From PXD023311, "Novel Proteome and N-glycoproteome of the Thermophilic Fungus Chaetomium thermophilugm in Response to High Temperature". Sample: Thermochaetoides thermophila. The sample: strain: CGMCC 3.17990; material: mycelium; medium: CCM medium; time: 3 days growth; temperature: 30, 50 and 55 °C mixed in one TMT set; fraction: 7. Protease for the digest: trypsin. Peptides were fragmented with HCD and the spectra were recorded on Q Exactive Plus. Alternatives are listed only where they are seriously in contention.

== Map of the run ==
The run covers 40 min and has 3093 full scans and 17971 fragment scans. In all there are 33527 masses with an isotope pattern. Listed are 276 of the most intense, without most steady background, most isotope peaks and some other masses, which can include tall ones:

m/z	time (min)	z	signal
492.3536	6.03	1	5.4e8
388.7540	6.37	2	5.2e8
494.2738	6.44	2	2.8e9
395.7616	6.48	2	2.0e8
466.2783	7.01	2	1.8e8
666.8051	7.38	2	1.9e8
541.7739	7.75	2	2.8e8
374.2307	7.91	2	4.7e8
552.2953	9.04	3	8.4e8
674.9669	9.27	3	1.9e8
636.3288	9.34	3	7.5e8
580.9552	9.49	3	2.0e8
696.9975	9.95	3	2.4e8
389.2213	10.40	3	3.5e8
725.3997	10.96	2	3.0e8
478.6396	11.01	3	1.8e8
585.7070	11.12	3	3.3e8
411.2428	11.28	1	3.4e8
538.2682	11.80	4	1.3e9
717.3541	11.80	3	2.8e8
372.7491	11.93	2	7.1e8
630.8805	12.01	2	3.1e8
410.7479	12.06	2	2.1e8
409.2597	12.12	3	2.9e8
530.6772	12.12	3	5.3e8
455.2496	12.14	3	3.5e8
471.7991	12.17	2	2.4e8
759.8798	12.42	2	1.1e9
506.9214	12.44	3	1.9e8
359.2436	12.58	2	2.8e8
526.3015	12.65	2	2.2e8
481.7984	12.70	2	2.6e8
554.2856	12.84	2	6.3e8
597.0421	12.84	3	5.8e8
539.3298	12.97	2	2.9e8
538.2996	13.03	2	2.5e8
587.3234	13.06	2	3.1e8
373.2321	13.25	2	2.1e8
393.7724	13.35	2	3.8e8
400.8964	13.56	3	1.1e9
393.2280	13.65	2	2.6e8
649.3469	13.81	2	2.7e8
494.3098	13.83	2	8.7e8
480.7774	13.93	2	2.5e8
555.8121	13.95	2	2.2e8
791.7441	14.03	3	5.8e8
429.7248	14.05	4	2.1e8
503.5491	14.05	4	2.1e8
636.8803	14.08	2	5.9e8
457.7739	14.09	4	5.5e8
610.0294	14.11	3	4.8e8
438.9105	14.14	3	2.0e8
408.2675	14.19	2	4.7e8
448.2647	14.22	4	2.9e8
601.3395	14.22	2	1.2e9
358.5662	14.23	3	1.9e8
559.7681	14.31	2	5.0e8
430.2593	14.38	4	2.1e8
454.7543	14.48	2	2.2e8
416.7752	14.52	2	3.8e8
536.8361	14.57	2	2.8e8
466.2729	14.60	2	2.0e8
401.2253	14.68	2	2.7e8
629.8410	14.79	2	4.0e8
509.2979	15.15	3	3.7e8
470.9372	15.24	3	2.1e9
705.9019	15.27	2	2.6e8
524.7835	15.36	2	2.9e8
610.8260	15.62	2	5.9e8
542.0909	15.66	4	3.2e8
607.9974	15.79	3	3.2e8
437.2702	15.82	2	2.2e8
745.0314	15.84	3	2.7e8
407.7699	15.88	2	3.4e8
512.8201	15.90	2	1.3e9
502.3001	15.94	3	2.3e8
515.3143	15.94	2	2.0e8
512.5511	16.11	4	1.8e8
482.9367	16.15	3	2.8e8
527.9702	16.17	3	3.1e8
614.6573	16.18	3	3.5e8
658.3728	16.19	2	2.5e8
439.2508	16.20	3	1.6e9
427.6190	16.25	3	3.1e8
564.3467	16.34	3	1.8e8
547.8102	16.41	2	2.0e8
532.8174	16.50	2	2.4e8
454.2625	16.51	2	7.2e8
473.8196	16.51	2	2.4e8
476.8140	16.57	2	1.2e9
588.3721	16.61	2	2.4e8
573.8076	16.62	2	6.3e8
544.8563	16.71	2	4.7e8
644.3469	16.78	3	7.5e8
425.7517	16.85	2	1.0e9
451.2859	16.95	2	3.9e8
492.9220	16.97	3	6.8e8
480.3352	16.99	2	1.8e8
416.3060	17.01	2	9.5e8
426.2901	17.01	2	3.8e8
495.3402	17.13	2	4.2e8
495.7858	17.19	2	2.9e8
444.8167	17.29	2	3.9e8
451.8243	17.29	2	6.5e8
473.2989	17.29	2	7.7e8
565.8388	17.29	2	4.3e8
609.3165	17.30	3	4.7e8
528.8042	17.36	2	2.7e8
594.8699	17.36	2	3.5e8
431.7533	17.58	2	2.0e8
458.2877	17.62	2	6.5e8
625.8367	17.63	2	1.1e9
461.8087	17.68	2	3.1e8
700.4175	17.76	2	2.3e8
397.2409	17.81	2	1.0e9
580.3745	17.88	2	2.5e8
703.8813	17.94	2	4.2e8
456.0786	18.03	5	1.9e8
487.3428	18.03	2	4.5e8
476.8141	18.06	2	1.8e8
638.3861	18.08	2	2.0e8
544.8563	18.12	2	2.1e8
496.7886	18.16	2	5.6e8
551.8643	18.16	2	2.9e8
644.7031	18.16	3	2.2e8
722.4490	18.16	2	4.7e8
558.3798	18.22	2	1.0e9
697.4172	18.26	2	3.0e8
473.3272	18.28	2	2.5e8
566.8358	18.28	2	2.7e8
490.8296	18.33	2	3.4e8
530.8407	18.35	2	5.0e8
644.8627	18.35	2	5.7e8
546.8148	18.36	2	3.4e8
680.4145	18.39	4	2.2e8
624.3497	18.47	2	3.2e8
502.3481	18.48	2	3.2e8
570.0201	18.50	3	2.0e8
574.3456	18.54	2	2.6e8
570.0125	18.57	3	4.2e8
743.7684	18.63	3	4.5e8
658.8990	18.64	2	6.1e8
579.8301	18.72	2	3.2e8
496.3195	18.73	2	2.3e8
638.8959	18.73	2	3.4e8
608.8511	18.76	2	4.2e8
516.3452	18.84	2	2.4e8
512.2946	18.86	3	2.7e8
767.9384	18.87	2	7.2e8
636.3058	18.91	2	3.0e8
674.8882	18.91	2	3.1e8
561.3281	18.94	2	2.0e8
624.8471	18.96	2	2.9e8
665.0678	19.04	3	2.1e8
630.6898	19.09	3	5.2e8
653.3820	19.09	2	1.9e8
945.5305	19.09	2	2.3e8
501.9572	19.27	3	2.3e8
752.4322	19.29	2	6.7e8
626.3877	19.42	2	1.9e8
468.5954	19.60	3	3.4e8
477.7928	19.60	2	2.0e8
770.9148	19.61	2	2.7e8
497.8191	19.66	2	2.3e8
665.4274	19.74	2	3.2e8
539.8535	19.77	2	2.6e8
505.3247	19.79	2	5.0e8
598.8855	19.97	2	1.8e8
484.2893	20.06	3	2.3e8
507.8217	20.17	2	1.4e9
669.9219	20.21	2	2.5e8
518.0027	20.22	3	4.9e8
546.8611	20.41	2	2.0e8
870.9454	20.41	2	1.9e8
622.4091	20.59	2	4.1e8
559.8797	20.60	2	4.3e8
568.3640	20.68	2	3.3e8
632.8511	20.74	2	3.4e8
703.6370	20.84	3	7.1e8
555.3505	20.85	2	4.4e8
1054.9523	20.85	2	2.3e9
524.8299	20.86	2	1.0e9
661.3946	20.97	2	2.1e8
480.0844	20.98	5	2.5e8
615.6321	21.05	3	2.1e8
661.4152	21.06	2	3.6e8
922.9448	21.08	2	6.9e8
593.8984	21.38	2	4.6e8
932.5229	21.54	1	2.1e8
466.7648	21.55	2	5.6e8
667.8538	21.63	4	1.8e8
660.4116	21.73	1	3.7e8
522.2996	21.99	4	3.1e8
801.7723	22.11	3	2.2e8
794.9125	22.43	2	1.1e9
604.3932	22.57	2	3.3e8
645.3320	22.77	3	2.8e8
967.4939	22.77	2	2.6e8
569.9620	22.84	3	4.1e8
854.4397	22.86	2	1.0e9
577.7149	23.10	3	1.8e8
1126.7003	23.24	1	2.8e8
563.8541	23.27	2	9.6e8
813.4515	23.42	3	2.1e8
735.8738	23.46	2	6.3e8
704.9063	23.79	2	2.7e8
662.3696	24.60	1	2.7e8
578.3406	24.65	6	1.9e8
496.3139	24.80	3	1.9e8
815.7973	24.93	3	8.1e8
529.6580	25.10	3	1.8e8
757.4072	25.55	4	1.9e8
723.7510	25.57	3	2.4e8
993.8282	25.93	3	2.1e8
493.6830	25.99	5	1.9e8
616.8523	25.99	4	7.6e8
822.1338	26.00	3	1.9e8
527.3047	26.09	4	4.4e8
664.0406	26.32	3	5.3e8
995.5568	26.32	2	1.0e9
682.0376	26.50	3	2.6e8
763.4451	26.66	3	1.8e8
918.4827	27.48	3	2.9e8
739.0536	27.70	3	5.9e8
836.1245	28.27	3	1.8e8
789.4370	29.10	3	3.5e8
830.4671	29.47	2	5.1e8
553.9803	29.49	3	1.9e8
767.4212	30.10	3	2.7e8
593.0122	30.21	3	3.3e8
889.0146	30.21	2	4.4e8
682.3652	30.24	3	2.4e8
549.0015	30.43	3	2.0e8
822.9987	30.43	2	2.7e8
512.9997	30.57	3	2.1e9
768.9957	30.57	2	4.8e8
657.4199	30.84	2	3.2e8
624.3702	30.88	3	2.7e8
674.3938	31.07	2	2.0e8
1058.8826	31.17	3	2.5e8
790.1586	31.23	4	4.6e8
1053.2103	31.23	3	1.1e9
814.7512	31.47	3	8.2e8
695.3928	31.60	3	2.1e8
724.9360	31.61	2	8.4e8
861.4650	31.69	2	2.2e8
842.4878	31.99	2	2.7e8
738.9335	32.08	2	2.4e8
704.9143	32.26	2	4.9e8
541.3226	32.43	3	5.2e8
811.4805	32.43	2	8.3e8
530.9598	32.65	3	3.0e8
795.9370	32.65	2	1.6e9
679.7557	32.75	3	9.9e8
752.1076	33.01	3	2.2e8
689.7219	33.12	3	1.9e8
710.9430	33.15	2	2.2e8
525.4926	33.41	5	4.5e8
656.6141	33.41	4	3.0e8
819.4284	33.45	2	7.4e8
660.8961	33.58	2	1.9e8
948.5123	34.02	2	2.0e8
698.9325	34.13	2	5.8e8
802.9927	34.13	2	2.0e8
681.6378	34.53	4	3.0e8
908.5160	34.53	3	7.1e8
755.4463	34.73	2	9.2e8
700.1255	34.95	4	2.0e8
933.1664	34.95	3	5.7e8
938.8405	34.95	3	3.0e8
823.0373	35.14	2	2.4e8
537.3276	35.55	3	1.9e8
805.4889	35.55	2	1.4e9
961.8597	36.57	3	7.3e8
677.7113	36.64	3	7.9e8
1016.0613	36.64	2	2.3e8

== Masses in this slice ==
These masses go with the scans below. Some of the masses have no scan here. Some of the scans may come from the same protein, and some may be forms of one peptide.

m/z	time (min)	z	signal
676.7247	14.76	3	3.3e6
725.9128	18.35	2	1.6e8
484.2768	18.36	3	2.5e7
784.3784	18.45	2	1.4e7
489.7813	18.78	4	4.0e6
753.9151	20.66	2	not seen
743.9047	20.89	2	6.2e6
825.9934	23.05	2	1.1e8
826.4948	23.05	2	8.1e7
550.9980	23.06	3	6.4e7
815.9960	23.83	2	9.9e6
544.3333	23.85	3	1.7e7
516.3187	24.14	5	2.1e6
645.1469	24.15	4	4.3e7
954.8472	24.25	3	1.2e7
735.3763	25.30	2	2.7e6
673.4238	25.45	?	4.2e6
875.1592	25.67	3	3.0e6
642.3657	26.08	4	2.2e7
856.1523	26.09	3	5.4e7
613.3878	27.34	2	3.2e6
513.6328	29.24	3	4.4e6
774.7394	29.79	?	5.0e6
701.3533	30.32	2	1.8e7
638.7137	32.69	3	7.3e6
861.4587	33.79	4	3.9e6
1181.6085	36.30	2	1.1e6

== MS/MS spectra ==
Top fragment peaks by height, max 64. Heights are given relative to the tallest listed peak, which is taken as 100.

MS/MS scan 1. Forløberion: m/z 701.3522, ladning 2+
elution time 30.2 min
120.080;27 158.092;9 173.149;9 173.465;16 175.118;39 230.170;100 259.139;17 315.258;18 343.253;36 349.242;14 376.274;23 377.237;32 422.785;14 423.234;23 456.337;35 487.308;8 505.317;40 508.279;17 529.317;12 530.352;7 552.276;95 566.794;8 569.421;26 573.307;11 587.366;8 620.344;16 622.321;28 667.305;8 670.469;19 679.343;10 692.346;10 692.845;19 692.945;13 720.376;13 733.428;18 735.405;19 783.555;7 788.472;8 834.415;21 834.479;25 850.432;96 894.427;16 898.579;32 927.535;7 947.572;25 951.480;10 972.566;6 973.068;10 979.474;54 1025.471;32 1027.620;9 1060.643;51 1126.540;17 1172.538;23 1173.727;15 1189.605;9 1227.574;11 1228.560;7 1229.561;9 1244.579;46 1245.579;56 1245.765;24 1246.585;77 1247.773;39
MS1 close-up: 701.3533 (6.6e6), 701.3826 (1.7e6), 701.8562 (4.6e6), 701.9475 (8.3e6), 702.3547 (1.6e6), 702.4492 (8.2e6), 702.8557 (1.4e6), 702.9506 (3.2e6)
Peak identities: F immonium at 120.08, y1-17 at 158.09, y1 at 175.12, tag ion at 230.17, y2-17 at 259.14, a1 at 349.24, b1 at 377.24, y3 at 423.23, b2 at 508.28, y4 at 552.28, b3 at 622.32, y5 at 667.31, p-18(2+) at 692.35, p-17(2+) at 692.85, b4 at 735.41, b5 at 850.43, y7 at 894.43, a6 at 951.48, b6 at 979.47, y8 at 1025.47, b7 at 1126.54
Match: (+229.16)-FMNLDEFTR
Confidence in the match: near certain, 99%
Source protein: Small ribosomal subunit protein uS5m (CTHT_0005690, G0RY75, Chaetomium thermophilum)
Another precursor seems to contribute: (+229.16)-ILLTLDEK(+229.16), charge 2, m/z 701.95; its peaks: y1 at 376.27, b2 at 456.34, y2 at 505.32, b3 at 569.42, y3 at 620.34, b4 at 670.47, y4 at 733.43, b5 at 783.56, y5 at 834.48, b6 at 898.58, b7 at 1027.62, y7 at 1060.64

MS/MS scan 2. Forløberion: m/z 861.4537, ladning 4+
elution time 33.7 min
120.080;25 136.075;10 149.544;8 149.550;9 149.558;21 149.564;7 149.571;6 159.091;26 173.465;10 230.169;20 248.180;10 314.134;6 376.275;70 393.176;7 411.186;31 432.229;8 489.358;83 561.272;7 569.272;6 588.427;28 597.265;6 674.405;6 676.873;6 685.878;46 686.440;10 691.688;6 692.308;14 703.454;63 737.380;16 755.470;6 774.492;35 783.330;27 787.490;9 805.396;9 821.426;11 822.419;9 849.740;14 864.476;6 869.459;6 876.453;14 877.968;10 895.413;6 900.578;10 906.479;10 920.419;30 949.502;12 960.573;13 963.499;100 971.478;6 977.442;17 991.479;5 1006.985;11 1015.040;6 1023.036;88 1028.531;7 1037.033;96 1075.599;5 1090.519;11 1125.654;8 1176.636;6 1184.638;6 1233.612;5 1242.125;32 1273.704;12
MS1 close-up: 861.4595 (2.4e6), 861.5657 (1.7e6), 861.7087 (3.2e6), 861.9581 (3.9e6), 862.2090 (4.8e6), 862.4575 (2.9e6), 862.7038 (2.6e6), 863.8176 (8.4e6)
Peak identities: F immonium at 120.08, W immonium at 159.09, tag ion at 230.17, internal PTD at 314.13, y1 at 376.28, internal PPTD at 411.19, b2 at 432.23, y2 at 489.36, b3 at 561.27, y3 at 588.43, internal PPTDW at 597.27, y10-18(2+) at 676.87, y10(2+) at 685.88, b4 at 692.31, y4 at 703.45, b11(2+) at 737.38, y5 at 774.49, b5 at 805.40, b13(2+) at 821.43, b14-17(2+) at 869.46, b14(2+) at 877.97, b15(2+) at 906.48, b6 at 920.42, y6 at 960.57, b16(2+) at 963.50, b7 at 977.44, b17(2+) at 1037.03, y7 at 1075.60, b8 at 1090.52, y8 at 1176.64, b21-17(2+) at 1233.61, b21(2+) at 1242.13, y9 at 1273.70
Match: (+229.16)-SDEMIN(+0.98)GIINRPALGNFPPTDWADVLK(+229.16)
Confidence in the match: near certain, 99%
Source protein: 4-aminobutyrate aminotransferase (CTHT_0025770, G0S677, Chaetomium thermophilum)

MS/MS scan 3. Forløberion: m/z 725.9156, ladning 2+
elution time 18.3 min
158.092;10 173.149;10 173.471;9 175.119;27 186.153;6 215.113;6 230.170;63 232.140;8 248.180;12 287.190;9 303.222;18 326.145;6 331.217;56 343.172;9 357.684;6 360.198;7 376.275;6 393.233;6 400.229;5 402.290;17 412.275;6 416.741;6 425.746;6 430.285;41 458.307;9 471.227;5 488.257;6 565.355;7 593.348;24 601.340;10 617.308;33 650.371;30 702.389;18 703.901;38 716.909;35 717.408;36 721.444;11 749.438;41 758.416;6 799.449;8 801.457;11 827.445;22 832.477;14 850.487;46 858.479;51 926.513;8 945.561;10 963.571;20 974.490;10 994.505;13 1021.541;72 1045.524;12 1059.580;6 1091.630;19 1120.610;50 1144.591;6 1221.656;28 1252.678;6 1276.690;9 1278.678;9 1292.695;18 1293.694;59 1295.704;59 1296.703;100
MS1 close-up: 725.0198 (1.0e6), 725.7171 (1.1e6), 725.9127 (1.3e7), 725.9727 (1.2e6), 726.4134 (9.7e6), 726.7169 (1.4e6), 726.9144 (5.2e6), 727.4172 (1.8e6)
Peak identities: y1-17 at 158.09, y1 at 175.12, y2-17 at 215.11, tag ion at 230.17, y2 at 232.14, a1 at 303.22, b1 at 331.22, y3-17 at 343.17, y3 at 360.20, a2 at 402.29, b2-18 at 412.28, b2 at 430.29, y4-17 at 471.23, y4 at 488.26, a3 at 565.36, b3 at 593.35, y5 at 601.34, b4 at 650.37, y6 at 702.39, p-18(2+) at 716.91, p-18(2+) M+1 at 717.41, a5 at 721.44, b5 at 749.44, y7 at 801.46, b6-18 at 832.48, b6 at 850.49, y8 at 858.48, b7-18 at 945.56, b7 at 963.57, y9 at 1021.54, b8 at 1091.63, y10 at 1120.61
Match: (+229.16)-TVYGVTLQQGR
Confidence in the match: near certain, 99%
Source protein: Putative bifunctional purine biosynthesis protein (CTHT_0057880, G0SCN7, Chaetomium thermophilum)

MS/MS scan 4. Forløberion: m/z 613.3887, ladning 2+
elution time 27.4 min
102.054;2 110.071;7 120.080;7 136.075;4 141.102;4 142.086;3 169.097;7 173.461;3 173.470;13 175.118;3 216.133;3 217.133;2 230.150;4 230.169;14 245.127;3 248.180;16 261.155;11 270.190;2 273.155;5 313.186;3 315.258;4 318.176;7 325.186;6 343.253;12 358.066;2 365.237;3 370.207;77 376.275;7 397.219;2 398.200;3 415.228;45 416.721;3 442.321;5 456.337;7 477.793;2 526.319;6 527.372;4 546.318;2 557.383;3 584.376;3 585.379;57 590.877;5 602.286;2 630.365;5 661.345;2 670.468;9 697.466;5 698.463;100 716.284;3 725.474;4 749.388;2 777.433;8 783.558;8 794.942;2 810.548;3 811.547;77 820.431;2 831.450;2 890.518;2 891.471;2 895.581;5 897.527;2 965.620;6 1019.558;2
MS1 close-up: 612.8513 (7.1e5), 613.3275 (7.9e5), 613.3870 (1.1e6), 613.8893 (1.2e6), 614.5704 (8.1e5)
Peak identities: nothing assigned
Match: unidentified

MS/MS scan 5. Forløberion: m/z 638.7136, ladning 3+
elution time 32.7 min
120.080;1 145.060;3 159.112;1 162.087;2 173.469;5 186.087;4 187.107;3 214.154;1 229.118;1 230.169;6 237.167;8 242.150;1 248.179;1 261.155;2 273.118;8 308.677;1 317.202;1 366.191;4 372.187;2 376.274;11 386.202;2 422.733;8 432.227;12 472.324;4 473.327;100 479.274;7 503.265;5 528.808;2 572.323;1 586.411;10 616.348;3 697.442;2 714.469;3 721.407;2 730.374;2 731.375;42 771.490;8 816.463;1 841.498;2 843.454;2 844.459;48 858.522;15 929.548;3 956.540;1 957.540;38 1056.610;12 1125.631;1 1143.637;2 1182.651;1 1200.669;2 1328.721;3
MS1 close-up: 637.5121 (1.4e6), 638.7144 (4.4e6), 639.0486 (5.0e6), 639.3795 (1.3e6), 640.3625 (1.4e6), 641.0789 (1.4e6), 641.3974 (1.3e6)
Peak identities: internal SG at 145.06, internal VS-28 at 159.11, internal GQ at 186.09, internal VS at 187.11, internal QL-28 at 214.15, internal ID at 229.12, tag ion at 230.17, y2(2+) at 237.17, internal QL at 242.15, internal SGQ at 273.12, b1 at 317.20, internal VSGQ at 372.19, y1 at 376.27, internal SGQL at 386.20, b2 at 432.23, y2 at 473.33, b3 at 503.27, y3 at 586.41, b4 at 616.35, y4-17 at 697.44, y4 at 714.47, b5 at 731.38, y5 at 771.49, a6 at 816.46, y6-17 at 841.50, b6 at 844.46, y6 at 858.52, a7 at 929.55, b7 at 957.54, b8 at 1056.61, b9-18 at 1125.63, b9 at 1143.64, b10-18 at 1182.65, b10 at 1200.67, b11 at 1328.72
Match: (+229.16)-SN(+0.98)AIDLLVSGQLPK(+229.16)
Confidence in the match: near certain, 99%
Source protein: Putative bifunctional purine biosynthesis protein (CTHT_0057880, G0SCN7, Chaetomium thermophilum)

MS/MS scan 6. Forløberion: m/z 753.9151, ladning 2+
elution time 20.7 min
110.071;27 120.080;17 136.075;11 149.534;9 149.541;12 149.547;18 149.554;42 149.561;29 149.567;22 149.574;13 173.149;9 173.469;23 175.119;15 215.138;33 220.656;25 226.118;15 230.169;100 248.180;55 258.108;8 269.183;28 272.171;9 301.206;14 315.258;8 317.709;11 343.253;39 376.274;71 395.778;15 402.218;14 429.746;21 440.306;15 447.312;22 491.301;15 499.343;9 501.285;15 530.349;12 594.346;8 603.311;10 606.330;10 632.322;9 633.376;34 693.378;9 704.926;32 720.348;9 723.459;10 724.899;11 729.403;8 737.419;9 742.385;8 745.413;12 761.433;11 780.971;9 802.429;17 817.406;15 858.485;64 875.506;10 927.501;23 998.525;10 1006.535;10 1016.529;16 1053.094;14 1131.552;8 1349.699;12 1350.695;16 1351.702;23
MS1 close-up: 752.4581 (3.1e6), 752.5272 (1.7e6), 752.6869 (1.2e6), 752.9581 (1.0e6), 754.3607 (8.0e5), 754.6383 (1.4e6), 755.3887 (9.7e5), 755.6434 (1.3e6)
Peak identities: tag ion at 230.17, b1 at 301.21, y1 at 376.27, y6-17(2+) at 429.75, y2 at 491.30, b3 at 501.29, y3 at 606.33, b4 at 632.32, b6 at 802.43, y6 at 875.51, y7 at 1006.54, b8 at 1016.53, b9 at 1131.55
Match: (+229.16)-AAEMGLVDDK(+229.16)
Confidence in the match: near certain, 99%
Source protein: Small ribosomal subunit protein uS5m (CTHT_0005690, G0RY75, Chaetomium thermophilum)

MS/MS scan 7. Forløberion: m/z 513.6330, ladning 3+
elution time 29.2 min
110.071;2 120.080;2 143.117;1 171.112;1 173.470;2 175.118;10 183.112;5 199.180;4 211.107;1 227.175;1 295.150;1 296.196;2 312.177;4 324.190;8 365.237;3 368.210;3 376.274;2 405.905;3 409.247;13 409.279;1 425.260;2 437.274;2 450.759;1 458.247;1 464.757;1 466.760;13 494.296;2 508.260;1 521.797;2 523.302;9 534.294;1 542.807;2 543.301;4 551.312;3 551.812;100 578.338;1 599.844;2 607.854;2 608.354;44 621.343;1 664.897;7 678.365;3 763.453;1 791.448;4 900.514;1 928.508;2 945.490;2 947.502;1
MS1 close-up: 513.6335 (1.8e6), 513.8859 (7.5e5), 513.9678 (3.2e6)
Peak identities: H immonium at 110.07, y1 at 175.12, y2-17 at 295.15, y2 at 312.18, y3 at 425.26, b6(2+) at 450.76, b6 at 900.51
Match: (+229.16)-AQRSDLLTLHR
Confidence in the match: long shot, 30%
Source protein: Mitochondrial exoribonuclease II-like protein (CTHT_0059740, G0SEU5, Chaetomium thermophilum), if the peptide is right

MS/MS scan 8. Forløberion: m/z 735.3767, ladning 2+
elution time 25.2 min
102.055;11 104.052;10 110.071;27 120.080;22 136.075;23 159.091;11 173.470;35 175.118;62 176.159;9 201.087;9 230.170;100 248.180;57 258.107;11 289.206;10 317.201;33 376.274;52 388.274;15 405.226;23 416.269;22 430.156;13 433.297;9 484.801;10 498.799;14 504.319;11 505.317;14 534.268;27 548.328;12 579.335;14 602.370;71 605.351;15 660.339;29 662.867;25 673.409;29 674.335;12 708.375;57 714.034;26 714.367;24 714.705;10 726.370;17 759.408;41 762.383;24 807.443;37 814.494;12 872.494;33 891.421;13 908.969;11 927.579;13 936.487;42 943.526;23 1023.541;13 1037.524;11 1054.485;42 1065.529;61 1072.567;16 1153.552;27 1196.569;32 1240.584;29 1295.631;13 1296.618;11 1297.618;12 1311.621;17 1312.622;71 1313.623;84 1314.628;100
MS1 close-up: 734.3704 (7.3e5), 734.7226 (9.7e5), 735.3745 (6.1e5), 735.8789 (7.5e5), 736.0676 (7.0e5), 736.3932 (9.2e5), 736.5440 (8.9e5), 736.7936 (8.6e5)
Peak identities: E immonium at 102.06, M immonium at 104.05, Y immonium at 136.08, y1 at 175.12, tag ion at 230.17, a1 at 289.21, b1 at 317.20, a2 at 388.27, y3 at 405.23, b2 at 416.27, y4 at 534.27, b3 at 579.34, b4 at 708.38, p-18(2+) at 726.37, y6 at 762.38, b5 at 807.44, y7 at 891.42, b6 at 936.49, y8 at 1054.49, b7 at 1065.53, y9 at 1153.55, b8 at 1196.57, b9 at 1295.63
Match: (+229.16)-SVYEVEEMVR
Confidence in the match: near certain, 99%
Source protein: Mitochondrial exoribonuclease II-like protein (CTHT_0059740, G0SEU5, Chaetomium thermophilum)

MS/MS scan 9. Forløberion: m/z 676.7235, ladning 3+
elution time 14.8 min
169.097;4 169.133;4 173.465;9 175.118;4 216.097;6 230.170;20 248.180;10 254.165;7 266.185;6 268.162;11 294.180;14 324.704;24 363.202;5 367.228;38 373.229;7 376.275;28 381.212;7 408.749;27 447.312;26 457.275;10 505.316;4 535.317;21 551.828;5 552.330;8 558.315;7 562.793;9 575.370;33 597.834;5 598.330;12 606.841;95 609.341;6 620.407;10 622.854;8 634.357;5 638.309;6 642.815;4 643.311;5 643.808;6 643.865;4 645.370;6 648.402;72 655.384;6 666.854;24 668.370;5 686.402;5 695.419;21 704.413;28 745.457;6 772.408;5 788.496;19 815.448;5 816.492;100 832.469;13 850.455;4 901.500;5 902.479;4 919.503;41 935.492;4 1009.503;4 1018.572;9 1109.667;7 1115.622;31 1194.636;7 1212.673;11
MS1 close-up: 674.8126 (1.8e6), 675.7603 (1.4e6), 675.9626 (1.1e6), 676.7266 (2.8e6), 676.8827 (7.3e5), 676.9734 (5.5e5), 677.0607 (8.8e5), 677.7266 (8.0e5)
Peak identities: internal PA at 169.10, internal SQ at 216.10, tag ion at 230.17, b3(2+) at 268.16, internal PPV at 294.18, b4(2+) at 324.70, internal PAPP at 363.20, b1 at 367.23, b5(2+) at 373.23, y1 at 376.28, internal PPVS at 381.21, b6(2+) at 408.75, y2 at 447.31, b7(2+) at 457.28, b3 at 535.32, y8(2+) at 558.32, y3 at 575.37, y9-18(2+) at 597.83, y9-17(2+) at 598.33, y9(2+) at 606.84, a4 at 620.41, internal PPVSQE at 638.31, b4 at 648.40, y4-18 at 686.40, y4 at 704.41, b5 at 745.46, a6 at 788.50, y5-17 at 815.45, b6 at 816.49, y5 at 832.47, y6-17 at 902.48, y6 at 919.50, y7 at 1018.57, b9 at 1109.67, y8 at 1115.62, y9 at 1212.67
Match: (+229.16)-HPALPAPPVSQEQAK(+229.16)
Confidence in the match: near certain, 99%
Source protein: Mitochondrial exoribonuclease II-like protein (CTHT_0059740, G0SEU5, Chaetomium thermophilum)

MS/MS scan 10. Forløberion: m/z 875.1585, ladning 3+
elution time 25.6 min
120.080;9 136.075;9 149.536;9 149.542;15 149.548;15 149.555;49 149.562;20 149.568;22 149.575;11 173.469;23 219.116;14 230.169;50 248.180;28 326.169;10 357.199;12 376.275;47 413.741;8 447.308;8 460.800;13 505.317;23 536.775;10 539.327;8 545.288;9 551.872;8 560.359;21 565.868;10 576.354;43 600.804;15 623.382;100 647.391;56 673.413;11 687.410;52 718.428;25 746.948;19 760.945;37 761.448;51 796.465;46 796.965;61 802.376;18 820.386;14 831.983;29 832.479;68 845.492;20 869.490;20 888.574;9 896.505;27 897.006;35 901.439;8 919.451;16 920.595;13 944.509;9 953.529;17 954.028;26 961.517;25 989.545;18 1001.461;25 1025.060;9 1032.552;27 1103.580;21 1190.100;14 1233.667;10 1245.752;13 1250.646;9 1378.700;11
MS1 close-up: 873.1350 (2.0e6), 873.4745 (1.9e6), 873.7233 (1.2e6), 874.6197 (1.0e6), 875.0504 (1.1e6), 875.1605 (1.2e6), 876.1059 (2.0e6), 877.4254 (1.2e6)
Peak identities: nothing assigned
Match: unidentified

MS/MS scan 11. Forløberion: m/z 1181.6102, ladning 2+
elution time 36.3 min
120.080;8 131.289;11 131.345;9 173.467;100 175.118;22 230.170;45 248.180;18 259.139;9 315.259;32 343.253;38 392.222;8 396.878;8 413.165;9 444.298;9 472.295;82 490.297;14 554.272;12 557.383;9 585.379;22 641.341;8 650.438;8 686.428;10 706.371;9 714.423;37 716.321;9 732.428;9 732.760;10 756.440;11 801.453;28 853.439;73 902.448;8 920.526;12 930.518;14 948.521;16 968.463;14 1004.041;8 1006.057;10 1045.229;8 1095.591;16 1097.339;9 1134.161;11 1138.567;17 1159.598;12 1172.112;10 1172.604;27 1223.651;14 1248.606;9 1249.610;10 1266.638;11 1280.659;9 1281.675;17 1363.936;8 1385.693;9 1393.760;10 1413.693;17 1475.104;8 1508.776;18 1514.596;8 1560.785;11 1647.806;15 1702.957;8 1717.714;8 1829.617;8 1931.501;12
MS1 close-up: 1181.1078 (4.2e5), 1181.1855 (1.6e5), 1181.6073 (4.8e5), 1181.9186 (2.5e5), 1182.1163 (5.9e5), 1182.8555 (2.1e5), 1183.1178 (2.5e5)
Peak identities: F immonium at 120.08, y1 at 175.12, tag ion at 230.17, y2-17 at 259.14, a1 at 315.26, b1 at 343.25, a2 at 444.30, b2 at 472.30, y4 at 490.30, a3 at 557.38, b3 at 585.38, a4 at 686.43, y6 at 706.37, b4 at 714.42, b5 at 801.45, y7 at 853.44, a6 at 920.53, b6-18 at 930.52, b6 at 948.52, y8 at 968.46, b7 at 1095.59, y10 at 1138.57, p-18(2+) at 1172.11, p-17(2+) at 1172.60, b8 at 1223.65, y11-18 at 1248.61, y11-17 at 1249.61, y11 at 1266.64, b9 at 1280.66, b10 at 1393.76, y12 at 1413.69, b11 at 1508.78, y13 at 1560.79, y14 at 1647.81
Match: (+229.16)-IEIESFFQGIDFSETLTR via the M+1 peak
Confidence in the match: near certain, 99%
Source protein: Endoplasmic reticulum chaperone BiP (CTHT_0044200, G0S916, Chaetomium thermophilum)

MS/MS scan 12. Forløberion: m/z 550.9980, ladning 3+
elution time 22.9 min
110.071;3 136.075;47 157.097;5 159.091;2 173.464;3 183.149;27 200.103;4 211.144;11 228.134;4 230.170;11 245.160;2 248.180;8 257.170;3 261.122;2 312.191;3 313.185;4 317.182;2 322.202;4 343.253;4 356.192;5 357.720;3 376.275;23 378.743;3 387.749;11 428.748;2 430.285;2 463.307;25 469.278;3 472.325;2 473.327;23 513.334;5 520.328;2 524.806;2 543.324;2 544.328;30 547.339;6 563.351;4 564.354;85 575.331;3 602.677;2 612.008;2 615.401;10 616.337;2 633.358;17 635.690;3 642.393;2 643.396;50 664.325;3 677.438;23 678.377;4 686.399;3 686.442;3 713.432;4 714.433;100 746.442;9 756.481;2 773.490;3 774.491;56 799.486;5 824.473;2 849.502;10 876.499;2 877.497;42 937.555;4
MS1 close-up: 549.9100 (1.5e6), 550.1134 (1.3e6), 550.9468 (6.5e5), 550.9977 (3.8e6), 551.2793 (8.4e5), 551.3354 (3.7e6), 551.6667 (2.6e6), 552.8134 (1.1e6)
Peak identities: Y immonium at 136.08, internal PI-28 at 183.15, internal PI at 211.14, tag ion at 230.17, internal YP at 261.12, internal PIT at 312.19, b1 at 343.25, y1 at 376.28, y5-18(2+) at 378.74, y5(2+) at 387.75, b2 at 430.29, y2 at 463.31, y6(2+) at 469.28, b3 at 544.33, y3 at 564.35, a4 at 615.40, b4 at 643.40, y4 at 677.44, a5 at 686.44, b5 at 714.43, y5-18 at 756.48, y5 at 774.49, a6 at 849.50, b6 at 877.50, y6 at 937.56
Match: (+229.16)-LSNVAYPITSK(+229.16)
Confidence in the match: near certain, 99%
Source protein: Endoplasmic reticulum chaperone BiP (CTHT_0044200, G0S916, Chaetomium thermophilum)

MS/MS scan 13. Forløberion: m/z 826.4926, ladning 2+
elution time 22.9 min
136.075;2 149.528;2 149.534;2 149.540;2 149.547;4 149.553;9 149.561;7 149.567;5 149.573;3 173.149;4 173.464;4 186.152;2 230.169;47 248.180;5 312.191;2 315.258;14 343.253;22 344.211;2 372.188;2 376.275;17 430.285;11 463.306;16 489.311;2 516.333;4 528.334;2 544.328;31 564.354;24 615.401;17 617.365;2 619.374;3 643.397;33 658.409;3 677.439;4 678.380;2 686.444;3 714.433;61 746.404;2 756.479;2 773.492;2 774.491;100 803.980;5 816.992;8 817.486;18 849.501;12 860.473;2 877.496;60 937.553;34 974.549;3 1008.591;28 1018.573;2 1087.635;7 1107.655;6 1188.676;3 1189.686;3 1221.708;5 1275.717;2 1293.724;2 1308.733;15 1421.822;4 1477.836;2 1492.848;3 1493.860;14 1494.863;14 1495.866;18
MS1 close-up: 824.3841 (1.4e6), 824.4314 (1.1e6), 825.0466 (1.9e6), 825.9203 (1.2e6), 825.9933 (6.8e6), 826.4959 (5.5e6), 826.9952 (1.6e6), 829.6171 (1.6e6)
Peak identities: Y immonium at 136.08, tag ion at 230.17, internal PIT at 312.19, a1 at 315.26, b1 at 343.25, internal SNVA at 372.19, y1 at 376.28, b2 at 430.29, y2 at 463.31, a3 at 516.33, b3 at 544.33, y3 at 564.35, a4 at 615.40, b4 at 643.40, y4 at 677.44, b5 at 714.43, y5-18 at 756.48, y5 at 774.49, p-18(2+) at 816.99, p-17(2+) at 817.49, a6 at 849.50, b6-17 at 860.47, b6 at 877.50, y6 at 937.55, b7 at 974.55, y7 at 1008.59, b8 at 1087.64, y8 at 1107.66, b9 at 1188.68, b9 M+1 at 1189.69, y9 at 1221.71, b10 at 1275.72, y10 at 1308.73
Match: (+229.16)-LSNVAYPITSK(+229.16) via the M+1 peak
Confidence in the match: near certain, 99%
Source protein: Endoplasmic reticulum chaperone BiP (CTHT_0044200, G0S916, Chaetomium thermophilum)

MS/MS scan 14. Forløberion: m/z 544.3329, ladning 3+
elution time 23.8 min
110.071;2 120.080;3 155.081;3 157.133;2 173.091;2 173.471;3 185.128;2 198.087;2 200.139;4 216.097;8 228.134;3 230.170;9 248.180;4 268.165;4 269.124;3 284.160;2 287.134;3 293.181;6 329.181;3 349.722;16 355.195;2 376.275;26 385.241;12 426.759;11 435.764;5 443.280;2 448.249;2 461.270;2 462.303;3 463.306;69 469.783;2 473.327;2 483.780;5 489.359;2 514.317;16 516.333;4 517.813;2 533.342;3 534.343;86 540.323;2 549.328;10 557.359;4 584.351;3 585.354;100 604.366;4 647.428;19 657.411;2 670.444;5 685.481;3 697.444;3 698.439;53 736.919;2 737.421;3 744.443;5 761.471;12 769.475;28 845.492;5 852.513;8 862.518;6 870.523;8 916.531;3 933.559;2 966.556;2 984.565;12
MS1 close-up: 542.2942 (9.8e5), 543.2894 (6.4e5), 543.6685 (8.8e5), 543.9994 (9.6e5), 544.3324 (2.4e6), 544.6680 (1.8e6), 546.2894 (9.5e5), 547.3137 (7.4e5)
Peak identities: internal AT-18 at 155.08, internal AI-28 at 157.13, internal AT at 173.09, internal AI at 185.13, internal TN-18 at 198.09, internal NL-28 at 200.14, internal TN at 216.10, internal NL at 228.13, tag ion at 230.17, internal ATN-18 at 269.12, internal ATN at 287.13, internal TNL at 329.18, y1 at 376.28, b3 at 443.28, y2 at 463.31, b4 at 514.32, y3-18 at 516.33, y3 at 534.34, a5 at 557.36, b5 at 585.35, y4 at 647.43, a6 at 670.44, b6 at 698.44, y5-17 at 744.44, y5 at 761.47, b7 at 769.48, y6-17 at 845.49, b8-18 at 852.51, y6 at 862.52, b8 at 870.52, y7-17 at 916.53, y7 at 933.56, b9-18 at 966.56, b9 at 984.57
Match: (+229.16)-GVGAAIATNLASK(+229.16)
Confidence in the match: near certain, 99%
Source protein: Ketoreductase domain-containing protein (CTHT_0063500, G0SEE9, Chaetomium thermophilum)

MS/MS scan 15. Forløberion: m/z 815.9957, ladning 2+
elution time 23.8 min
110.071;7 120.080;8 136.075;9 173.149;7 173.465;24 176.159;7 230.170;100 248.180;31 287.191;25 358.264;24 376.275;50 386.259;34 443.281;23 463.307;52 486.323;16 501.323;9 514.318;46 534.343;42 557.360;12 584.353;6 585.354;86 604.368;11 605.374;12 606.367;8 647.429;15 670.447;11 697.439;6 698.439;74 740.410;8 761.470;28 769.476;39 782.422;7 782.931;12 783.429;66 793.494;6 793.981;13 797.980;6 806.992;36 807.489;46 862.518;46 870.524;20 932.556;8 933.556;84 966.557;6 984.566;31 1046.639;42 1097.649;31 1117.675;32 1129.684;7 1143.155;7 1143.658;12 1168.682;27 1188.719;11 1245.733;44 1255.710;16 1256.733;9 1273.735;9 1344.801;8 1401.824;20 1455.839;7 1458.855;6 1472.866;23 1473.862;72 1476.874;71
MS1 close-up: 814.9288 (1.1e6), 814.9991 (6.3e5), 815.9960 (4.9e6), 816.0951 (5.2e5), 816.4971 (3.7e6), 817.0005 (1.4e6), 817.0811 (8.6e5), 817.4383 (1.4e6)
Same neutral mass as scan 14, in a different charge state and at about the same time. Recurring here: scan 14's b9, y1, y2, y3, y4, y5, y6 and y7.
Peak identities: tag ion at 230.17, b1 at 287.19, a2 at 358.26, y1 at 376.28, b2 at 386.26, b3 at 443.28, y2 at 463.31, a4 at 486.32, b4 at 514.32, y3 at 534.34, a5 at 557.36, b5 at 585.35, y4 at 647.43, a6 at 670.45, b6 at 698.44, y5 at 761.47, b7 at 769.48, p-18(2+) at 806.99, p-17(2+) at 807.49, y6 at 862.52, b8 at 870.52, y7 at 933.56, b9-18 at 966.56, b9 at 984.57, y8 at 1046.64, b10 at 1097.65, y9 at 1117.68, b11 at 1168.68, y10 at 1188.72, y11 at 1245.73, b12 at 1255.71, y12 at 1344.80
Match: (+229.16)-GVGAAIATNLASK(+229.16)
Confidence in the match: near certain, 99%
Source protein: Ketoreductase domain-containing protein (CTHT_0063500, G0SEE9, Chaetomium thermophilum)

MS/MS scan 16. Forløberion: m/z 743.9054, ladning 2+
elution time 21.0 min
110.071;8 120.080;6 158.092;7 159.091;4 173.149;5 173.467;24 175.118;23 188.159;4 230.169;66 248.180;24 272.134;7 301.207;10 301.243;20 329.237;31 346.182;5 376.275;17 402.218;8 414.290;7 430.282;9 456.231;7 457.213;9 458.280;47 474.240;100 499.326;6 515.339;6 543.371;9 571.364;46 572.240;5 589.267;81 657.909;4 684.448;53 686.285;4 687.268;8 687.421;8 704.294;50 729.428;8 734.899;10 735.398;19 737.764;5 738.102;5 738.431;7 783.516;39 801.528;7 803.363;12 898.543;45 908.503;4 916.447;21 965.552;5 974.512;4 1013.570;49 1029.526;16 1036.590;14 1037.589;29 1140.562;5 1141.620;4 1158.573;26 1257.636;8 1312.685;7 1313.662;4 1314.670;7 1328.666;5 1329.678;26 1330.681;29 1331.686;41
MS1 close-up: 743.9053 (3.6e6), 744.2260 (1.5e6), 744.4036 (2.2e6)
Peak identities: y1-17 at 158.09, y1 at 175.12, tag ion at 230.17, y2-17 at 272.13, a1 at 301.24, b1 at 329.24, y3 at 346.18, a2 at 430.28, y4-18 at 456.23, y4-17 at 457.21, b2 at 458.28, y4 at 474.24, a3 at 543.37, b3 at 571.36, y5-17 at 572.24, y5 at 589.27, b4 at 684.45, y6-18 at 686.29, y6-17 at 687.27, y6 at 704.29, p-18(2+) at 734.90, p-17(2+) at 735.40, b5 at 783.52, y7 at 803.36, b6 at 898.54, y8 at 916.45, b7 at 1013.57, y9 at 1029.53, y10-18 at 1140.56, b8 at 1141.62, y10 at 1158.57, b10 at 1312.69
Match: (+229.16)-VEILVN(+0.98)DQGNR
Confidence in the match: near certain, 99%
Source protein: Endoplasmic reticulum chaperone BiP (CTHT_0044200, G0S916, Chaetomium thermophilum)

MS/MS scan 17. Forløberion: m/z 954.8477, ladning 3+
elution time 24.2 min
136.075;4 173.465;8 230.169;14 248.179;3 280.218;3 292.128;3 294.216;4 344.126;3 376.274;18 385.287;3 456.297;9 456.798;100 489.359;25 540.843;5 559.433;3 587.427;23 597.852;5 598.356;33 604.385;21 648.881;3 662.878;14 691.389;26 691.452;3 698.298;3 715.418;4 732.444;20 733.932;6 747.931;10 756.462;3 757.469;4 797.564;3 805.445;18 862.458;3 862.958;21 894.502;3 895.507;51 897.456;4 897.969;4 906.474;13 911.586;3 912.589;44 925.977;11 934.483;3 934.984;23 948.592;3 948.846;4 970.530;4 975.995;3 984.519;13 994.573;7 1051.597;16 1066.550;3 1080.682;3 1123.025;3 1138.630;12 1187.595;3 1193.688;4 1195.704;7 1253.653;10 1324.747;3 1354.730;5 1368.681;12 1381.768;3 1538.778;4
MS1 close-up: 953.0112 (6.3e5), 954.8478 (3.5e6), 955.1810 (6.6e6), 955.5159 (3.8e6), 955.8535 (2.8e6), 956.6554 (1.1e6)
Peak identities: Y immonium at 136.08, tag ion at 230.17, internal YQ at 292.13, b1(2+) at 294.22, y1 at 376.27, b4(2+) at 456.80, y2 at 489.36, b6(2+) at 540.84, a1 at 559.43, b1 at 587.43, b7(2+) at 598.36, y3 at 604.39, b8(2+) at 662.88, b9(2+) at 691.39, y4-17 at 715.42, y4 at 732.44, b10(2+) at 747.93, b3 at 797.56, b11(2+) at 805.45, b12(2+) at 862.96, y5 at 895.51, b13(2+) at 906.47, b4 at 912.59, b14-18(2+) at 925.98, b14(2+) at 934.98, p-18(3+) at 948.85, b15(2+) at 984.52, y6 at 994.57, y7 at 1051.60, b6 at 1080.68, y8 at 1138.63, b18(2+) at 1187.60, b7 at 1195.70, y9 at 1253.65, b8 at 1324.75, y10 at 1368.68, b9 at 1381.77, y12 at 1538.78
Match: (+229.16)-K(+229.16)PIDPADEGLDDSGVYQDLK(+229.16)
Confidence in the match: near certain, 99%
Source protein: Small ribosomal subunit protein uS5m (CTHT_0005690, G0RY75, Chaetomium thermophilum)

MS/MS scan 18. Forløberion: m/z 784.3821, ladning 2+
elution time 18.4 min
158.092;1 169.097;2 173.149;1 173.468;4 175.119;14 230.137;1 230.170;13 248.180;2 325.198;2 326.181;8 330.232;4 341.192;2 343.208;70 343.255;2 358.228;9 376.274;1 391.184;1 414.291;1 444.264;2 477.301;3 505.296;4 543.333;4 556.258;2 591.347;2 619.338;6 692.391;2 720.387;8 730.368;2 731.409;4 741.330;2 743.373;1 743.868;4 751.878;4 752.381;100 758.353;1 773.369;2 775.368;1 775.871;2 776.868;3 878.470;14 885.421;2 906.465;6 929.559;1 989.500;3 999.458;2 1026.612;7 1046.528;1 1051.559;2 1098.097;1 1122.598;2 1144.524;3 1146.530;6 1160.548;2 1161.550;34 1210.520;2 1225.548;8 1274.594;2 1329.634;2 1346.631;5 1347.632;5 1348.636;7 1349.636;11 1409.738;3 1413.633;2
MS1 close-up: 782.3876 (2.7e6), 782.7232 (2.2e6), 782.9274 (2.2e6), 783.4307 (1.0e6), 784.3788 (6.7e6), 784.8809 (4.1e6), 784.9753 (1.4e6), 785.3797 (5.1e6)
Peak identities: y1-17 at 158.09, y1 at 175.12, tag ion at 230.17, y3-18 at 325.20, y3-17 at 326.18, a1 at 330.23, y3 at 343.21, b1 at 358.23, a2 at 477.30, b2 at 505.30, a3 at 591.35, b3 at 619.34, a4 at 692.39, b4 at 720.39, p-64(2+) at 752.38, p-18(2+) at 775.37, p-17(2+) at 775.87, a5 at 878.47, y8-64 at 885.42, b5 at 906.47, b6-64 at 989.50, y9-64 at 999.46, b7-64 at 1046.53, y10-64 at 1146.53, b8-64 at 1161.55, y10 at 1210.52, b8 at 1225.55, b10-64 at 1329.63
Match: (+229.16)-QFNTWM(+15.99)GDPAR
Confidence in the match: very likely, 90%
Source protein: 4-aminobutyrate aminotransferase (CTHT_0025770, G0S677, Chaetomium thermophilum)

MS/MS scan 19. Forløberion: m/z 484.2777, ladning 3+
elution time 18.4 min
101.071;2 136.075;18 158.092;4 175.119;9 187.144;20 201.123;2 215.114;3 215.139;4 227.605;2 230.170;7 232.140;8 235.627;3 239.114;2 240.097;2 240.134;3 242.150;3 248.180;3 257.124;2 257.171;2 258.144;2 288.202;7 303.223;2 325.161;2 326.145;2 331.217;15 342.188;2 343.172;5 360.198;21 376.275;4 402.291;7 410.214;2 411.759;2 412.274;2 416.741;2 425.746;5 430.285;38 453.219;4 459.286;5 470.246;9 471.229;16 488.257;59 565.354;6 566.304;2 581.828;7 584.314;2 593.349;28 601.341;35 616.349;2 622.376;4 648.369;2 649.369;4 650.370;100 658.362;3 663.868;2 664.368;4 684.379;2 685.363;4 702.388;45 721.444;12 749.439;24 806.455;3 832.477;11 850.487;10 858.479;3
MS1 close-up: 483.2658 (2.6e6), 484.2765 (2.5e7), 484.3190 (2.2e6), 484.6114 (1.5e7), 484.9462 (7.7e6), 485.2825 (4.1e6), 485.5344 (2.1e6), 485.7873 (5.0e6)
The same neutral mass as scan 3, at another charge and at about the same time. The peaks in common include scan 3's b6, y1, y2, y3, y4, y5, y6 and y8.
Peak identities: Q immonium at 101.07, Y immonium at 136.08, y1-17 at 158.09, y1 at 175.12, internal TL-28 at 187.14, internal VT at 201.12, y2-17 at 215.11, internal TL at 215.14, tag ion at 230.17, y2 at 232.14, internal GVT-18 at 240.13, internal LQ at 242.15, internal QQ at 257.12, internal GVT at 258.14, a1 at 303.22, b1 at 331.22, y3-18 at 342.19, y3-17 at 343.17, y3 at 360.20, a2 at 402.29, b2-18 at 412.27, b2 at 430.29, y4-18 at 470.25, y4-17 at 471.23, y4 at 488.26, a3 at 565.35, y5-17 at 584.31, b3 at 593.35, y5 at 601.34, a4 at 622.38, b4 at 650.37, y6-18 at 684.38, y6-17 at 685.36, y6 at 702.39, a5 at 721.44, b5 at 749.44, b6-18 at 832.48, b6 at 850.49, y8 at 858.48
Match: (+229.16)-TVYGVTLQQGR
Confidence in the match: near certain, 99%
Source protein: Putative bifunctional purine biosynthesis protein (CTHT_0057880, G0SCN7, Chaetomium thermophilum)

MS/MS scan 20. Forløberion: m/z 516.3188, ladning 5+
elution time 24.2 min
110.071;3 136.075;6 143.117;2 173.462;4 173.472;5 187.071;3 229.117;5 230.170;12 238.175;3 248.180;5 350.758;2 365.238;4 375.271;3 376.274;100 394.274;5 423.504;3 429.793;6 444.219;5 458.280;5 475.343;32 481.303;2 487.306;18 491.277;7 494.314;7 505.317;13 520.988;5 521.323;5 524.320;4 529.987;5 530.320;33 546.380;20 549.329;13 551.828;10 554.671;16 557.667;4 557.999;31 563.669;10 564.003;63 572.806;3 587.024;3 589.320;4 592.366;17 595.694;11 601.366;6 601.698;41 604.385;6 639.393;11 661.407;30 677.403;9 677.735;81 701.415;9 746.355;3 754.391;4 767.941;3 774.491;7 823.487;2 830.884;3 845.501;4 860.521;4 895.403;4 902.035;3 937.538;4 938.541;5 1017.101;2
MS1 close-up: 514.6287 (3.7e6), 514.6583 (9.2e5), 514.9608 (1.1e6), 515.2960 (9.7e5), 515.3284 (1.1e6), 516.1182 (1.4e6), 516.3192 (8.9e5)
Peak identities: internal DA at 187.07, internal LD at 229.12, tag ion at 230.17, y2(2+) at 238.18, b2(2+) at 350.76, y1 at 376.27, b3(2+) at 394.27, b4(2+) at 429.79, y2 at 475.34, b7(3+) at 487.31, b5(2+) at 494.31, b8(3+) at 530.32, y3 at 546.38, b6(2+) at 551.83, b9(3+) at 564.00, b10(3+) at 601.70, b11(3+) at 639.39, y4 at 661.41, b12(3+) at 677.74, b13(3+) at 701.42, y5 at 774.49, b9(2+) at 845.50, b10(2+) at 902.04
Match: (+229.16)-K(+229.16)ISAEDK(+229.16)ETILDAVK(+229.16) via the M+1 peak
Confidence in the match: near certain, 99%
Source protein: Endoplasmic reticulum chaperone BiP (CTHT_0044200, G0S916, Chaetomium thermophilum)

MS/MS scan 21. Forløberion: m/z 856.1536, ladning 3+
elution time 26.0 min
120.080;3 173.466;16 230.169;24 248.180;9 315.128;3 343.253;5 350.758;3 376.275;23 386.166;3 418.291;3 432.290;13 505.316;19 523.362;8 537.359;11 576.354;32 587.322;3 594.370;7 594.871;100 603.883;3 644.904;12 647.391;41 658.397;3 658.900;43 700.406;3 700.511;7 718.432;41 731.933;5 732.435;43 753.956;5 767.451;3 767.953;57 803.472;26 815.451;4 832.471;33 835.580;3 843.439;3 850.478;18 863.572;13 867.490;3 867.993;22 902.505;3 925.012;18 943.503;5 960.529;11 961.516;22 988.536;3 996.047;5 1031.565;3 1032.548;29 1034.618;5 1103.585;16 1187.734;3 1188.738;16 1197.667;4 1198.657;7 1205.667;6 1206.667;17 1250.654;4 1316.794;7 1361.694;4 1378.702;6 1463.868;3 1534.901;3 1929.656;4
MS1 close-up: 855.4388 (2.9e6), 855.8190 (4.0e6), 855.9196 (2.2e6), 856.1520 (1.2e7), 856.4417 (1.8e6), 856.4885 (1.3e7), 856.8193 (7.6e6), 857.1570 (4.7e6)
Peak identities: F immonium at 120.08, tag ion at 230.17, internal AEN at 315.13, b1 at 343.25, b2(2+) at 350.76, y1 at 376.28, internal AAEN at 386.17, b3(2+) at 432.29, y2 at 505.32, b5(2+) at 537.36, y3 at 576.35, b6(2+) at 594.87, y4 at 647.39, b7(2+) at 658.90, b2 at 700.51, y5 at 718.43, b8(2+) at 732.44, b9(2+) at 767.95, b10(2+) at 803.47, y6-17 at 815.45, y6 at 832.47, a3 at 835.58, y14-18(2+) at 843.44, p-17(3+) at 850.48, b3 at 863.57, b11(2+) at 867.99, b12(2+) at 925.01, y7-18 at 943.50, b13(2+) at 960.53, y7 at 961.52, b14(2+) at 996.05, b15(2+) at 1031.57, y8 at 1032.55, y9 at 1103.59, b6 at 1188.74, y10 at 1250.65, b7 at 1316.79, y11-17 at 1361.69, y11 at 1378.70, b8 at 1463.87, b9 at 1534.90
Match: (+229.16)-LK(+229.16)YPLDQFAAENAAAEK(+229.16)
Confidence in the match: near certain, 99%
Source protein: 4-aminobutyrate aminotransferase (CTHT_0025770, G0S677, Chaetomium thermophilum)

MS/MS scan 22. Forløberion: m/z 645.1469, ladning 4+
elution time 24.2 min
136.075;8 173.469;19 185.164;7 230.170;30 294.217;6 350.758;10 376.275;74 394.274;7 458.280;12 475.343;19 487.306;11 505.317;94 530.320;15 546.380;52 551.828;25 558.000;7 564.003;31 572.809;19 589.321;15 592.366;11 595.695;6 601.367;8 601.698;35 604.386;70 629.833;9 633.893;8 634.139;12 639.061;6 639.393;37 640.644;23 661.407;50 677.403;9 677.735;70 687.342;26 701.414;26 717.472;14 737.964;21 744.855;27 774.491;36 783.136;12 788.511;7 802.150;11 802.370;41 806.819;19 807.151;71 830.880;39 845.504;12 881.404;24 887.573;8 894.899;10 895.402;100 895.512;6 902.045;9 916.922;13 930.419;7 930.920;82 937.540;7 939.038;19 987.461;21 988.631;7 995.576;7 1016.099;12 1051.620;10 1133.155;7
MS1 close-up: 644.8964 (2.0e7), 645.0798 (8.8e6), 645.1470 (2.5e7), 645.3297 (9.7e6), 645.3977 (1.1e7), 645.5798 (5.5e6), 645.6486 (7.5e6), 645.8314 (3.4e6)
Peak identities: tag ion at 230.17, b1(2+) at 294.22, b2(2+) at 350.76, y1 at 376.28, b3(2+) at 394.27, y2 at 475.34, b7(3+) at 487.31, b8(3+) at 530.32, y3 at 546.38, b6(2+) at 551.83, b9(3+) at 564.00, b10(3+) at 601.70, b11(3+) at 639.39, p-17(4+) at 640.64, y4 at 661.41, b12(3+) at 677.74, b13(3+) at 701.41, y9(2+) at 737.96, y5 at 774.49, b9(2+) at 845.50, y6 at 887.57, y12(2+) at 895.51, b10(2+) at 902.05, y13(2+) at 939.04, y7 at 988.63, y14(2+) at 995.58, b12(2+) at 1016.10, b13(2+) at 1051.62
Match: (+229.16)-K(+229.16)ISAEDK(+229.16)ETILDAVK(+229.16) via the M+1 peak
Confidence in the match: near certain, 99%
Source protein: Endoplasmic reticulum chaperone BiP (CTHT_0044200, G0S916, Chaetomium thermophilum)

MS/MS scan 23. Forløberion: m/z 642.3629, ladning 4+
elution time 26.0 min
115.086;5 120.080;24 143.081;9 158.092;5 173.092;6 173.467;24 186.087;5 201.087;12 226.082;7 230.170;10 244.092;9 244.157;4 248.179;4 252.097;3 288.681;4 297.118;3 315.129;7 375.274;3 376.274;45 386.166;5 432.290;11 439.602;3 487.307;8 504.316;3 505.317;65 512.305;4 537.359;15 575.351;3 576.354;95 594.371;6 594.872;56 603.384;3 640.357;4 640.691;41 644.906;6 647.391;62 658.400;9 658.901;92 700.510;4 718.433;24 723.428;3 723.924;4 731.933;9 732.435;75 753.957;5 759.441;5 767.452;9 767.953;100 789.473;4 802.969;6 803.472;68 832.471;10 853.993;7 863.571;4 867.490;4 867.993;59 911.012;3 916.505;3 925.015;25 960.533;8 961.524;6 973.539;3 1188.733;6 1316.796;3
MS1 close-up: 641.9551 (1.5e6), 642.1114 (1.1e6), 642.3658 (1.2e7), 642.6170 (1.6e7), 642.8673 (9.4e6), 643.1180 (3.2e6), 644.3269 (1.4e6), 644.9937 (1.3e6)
The same neutral mass as scan 21, at another charge and at about the same time. Recurring here: that scan's b12(2+), b13(2+), y1, y2, y3, y4, y5 and y6.
Peak identities: internal AA-28 at 115.09, F immonium at 120.08, internal AA at 143.08, internal NA-28 at 158.09, internal AE-28 at 173.09, internal NA at 186.09, internal AE at 201.09, tag ion at 230.17, internal DQ at 244.09, y2-18(2+) at 244.16, y3(2+) at 288.68, internal AEN-18 at 297.12, internal AEN at 315.13, y1 at 376.27, internal AAEN at 386.17, b3(2+) at 432.29, y2-18 at 487.31, y2 at 505.32, b5(2+) at 537.36, y3 at 576.35, b6(2+) at 594.87, y4 at 647.39, b7(2+) at 658.90, b2 at 700.51, y5 at 718.43, b8-18(2+) at 723.43, b8-17(2+) at 723.92, b8(2+) at 732.44, b9-17(2+) at 759.44, b9(2+) at 767.95, b10(2+) at 803.47, y6 at 832.47, b3 at 863.57, b11(2+) at 867.99, b12-17(2+) at 916.51, b12(2+) at 925.02, b13(2+) at 960.53, b6 at 1188.73, b7 at 1316.80
Match: (+229.16)-LK(+229.16)YPLDQFAAENAAAEK(+229.16)
Confidence in the match: very likely, 90%
Source protein: 4-aminobutyrate aminotransferase (CTHT_0025770, G0S677, Chaetomium thermophilum)

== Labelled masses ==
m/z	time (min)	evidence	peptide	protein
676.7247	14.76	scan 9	(+229.16)-HPALPAPPVSQEQAK(+229.16)	Mitochondrial exoribonuclease II-like protein (G0SEU5)
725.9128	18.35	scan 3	(+229.16)-TVYGVTLQQGR	Putative bifunctional purine biosynthesis protein (G0SCN7)
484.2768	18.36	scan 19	(+229.16)-TVYGVTLQQGR	Putative bifunctional purine biosynthesis protein (G0SCN7)
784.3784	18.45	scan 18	(+229.16)-QFNTWM(+15.99)GDPAR	4-aminobutyrate aminotransferase (G0S677)
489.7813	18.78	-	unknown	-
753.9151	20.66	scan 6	(+229.16)-AAEMGLVDDK(+229.16)	Small ribosomal subunit protein uS5m (G0RY75)
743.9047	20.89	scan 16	(+229.16)-VEILVN(+0.98)DQGNR	Endoplasmic reticulum chaperone BiP (G0S916)
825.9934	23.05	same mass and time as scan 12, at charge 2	(+229.16)-LSNVAYPITSK(+229.16)	Endoplasmic reticulum chaperone BiP (G0S916)
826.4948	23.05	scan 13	(+229.16)-LSNVAYPITSK(+229.16) via the M+1 peak	Endoplasmic reticulum chaperone BiP (G0S916)
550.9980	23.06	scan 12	(+229.16)-LSNVAYPITSK(+229.16)	Endoplasmic reticulum chaperone BiP (G0S916)
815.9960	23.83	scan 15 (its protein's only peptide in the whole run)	(+229.16)-GVGAAIATNLASK(+229.16)	Ketoreductase domain-containing protein (G0SEE9) (rests on one peptide)
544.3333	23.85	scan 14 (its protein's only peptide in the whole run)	(+229.16)-GVGAAIATNLASK(+229.16)	Ketoreductase domain-containing protein (G0SEE9) (rests on one peptide)
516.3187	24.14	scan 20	(+229.16)-K(+229.16)ISAEDK(+229.16)ETILDAVK(+229.16) via the M+1 peak	Endoplasmic reticulum chaperone BiP (G0S916)
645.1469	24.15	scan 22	(+229.16)-K(+229.16)ISAEDK(+229.16)ETILDAVK(+229.16) via the M+1 peak	Endoplasmic reticulum chaperone BiP (G0S916)
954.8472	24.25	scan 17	(+229.16)-K(+229.16)PIDPADEGLDDSGVYQDLK(+229.16)	Small ribosomal subunit protein uS5m (G0RY75)
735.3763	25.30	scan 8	(+229.16)-SVYEVEEMVR	Mitochondrial exoribonuclease II-like protein (G0SEU5)
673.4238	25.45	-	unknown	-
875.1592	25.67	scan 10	unknown	-
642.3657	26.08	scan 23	(+229.16)-LK(+229.16)YPLDQFAAENAAAEK(+229.16)	4-aminobutyrate aminotransferase (G0S677)
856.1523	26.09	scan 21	(+229.16)-LK(+229.16)YPLDQFAAENAAAEK(+229.16)	4-aminobutyrate aminotransferase (G0S677)
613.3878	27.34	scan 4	unknown	-
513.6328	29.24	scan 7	(+229.16)-AQRSDLLTLHR (only a guess)	Mitochondrial exoribonuclease II-like protein (G0SEU5), if the peptide is right
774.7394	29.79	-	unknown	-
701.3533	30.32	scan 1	(+229.16)-FMNLDEFTR	Small ribosomal subunit protein uS5m (G0RY75)
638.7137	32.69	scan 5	(+229.16)-SN(+0.98)AIDLLVSGQLPK(+229.16)	Putative bifunctional purine biosynthesis protein (G0SCN7)
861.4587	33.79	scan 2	(+229.16)-SDEMIN(+0.98)GIINRPALGNFPPTDWADVLK(+229.16)	4-aminobutyrate aminotransferase (G0S677)
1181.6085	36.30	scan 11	(+229.16)-IEIESFFQGIDFSETLTR via the M+1 peak	Endoplasmic reticulum chaperone BiP (G0S916)

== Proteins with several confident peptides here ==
- Scans 1, 6 and 17: 3 peptides of Small ribosomal subunit protein uS5m (CTHT_0005690, G0RY75, Chaetomium thermophilum). These scans cover residues 77-86, 173-181 and 294-313 of its 490 residues.
- Scans 2, 18, 21 and 23: 3 peptides of 4-aminobutyrate aminotransferase (CTHT_0025770, G0S677, Chaetomium thermophilum). These scans cover residues 126-152, 261-277 and 386-396 of its 506 residues.
- Scans 3, 5 and 19: 2 peptides of Putative bifunctional purine biosynthesis protein (CTHT_0057880, G0SCN7, Chaetomium thermophilum). These scans cover residues 379-389 and 488-501 of its 593 residues.
- Scans 8 and 9: 2 peptides of Mitochondrial exoribonuclease II-like protein (CTHT_0059740, G0SEU5, Chaetomium thermophilum). These scans cover residues 397-406 and 557-571 of its 1126 residues. Scan 7 may belong here too.
- Scans 11, 12, 13, 16, 20 and 22: 4 peptides of Endoplasmic reticulum chaperone BiP (CTHT_0044200, G0S916, Chaetomium thermophilum). These scans cover residues 62-72, 317-334, 595-609 and 634-644 of its 664 residues.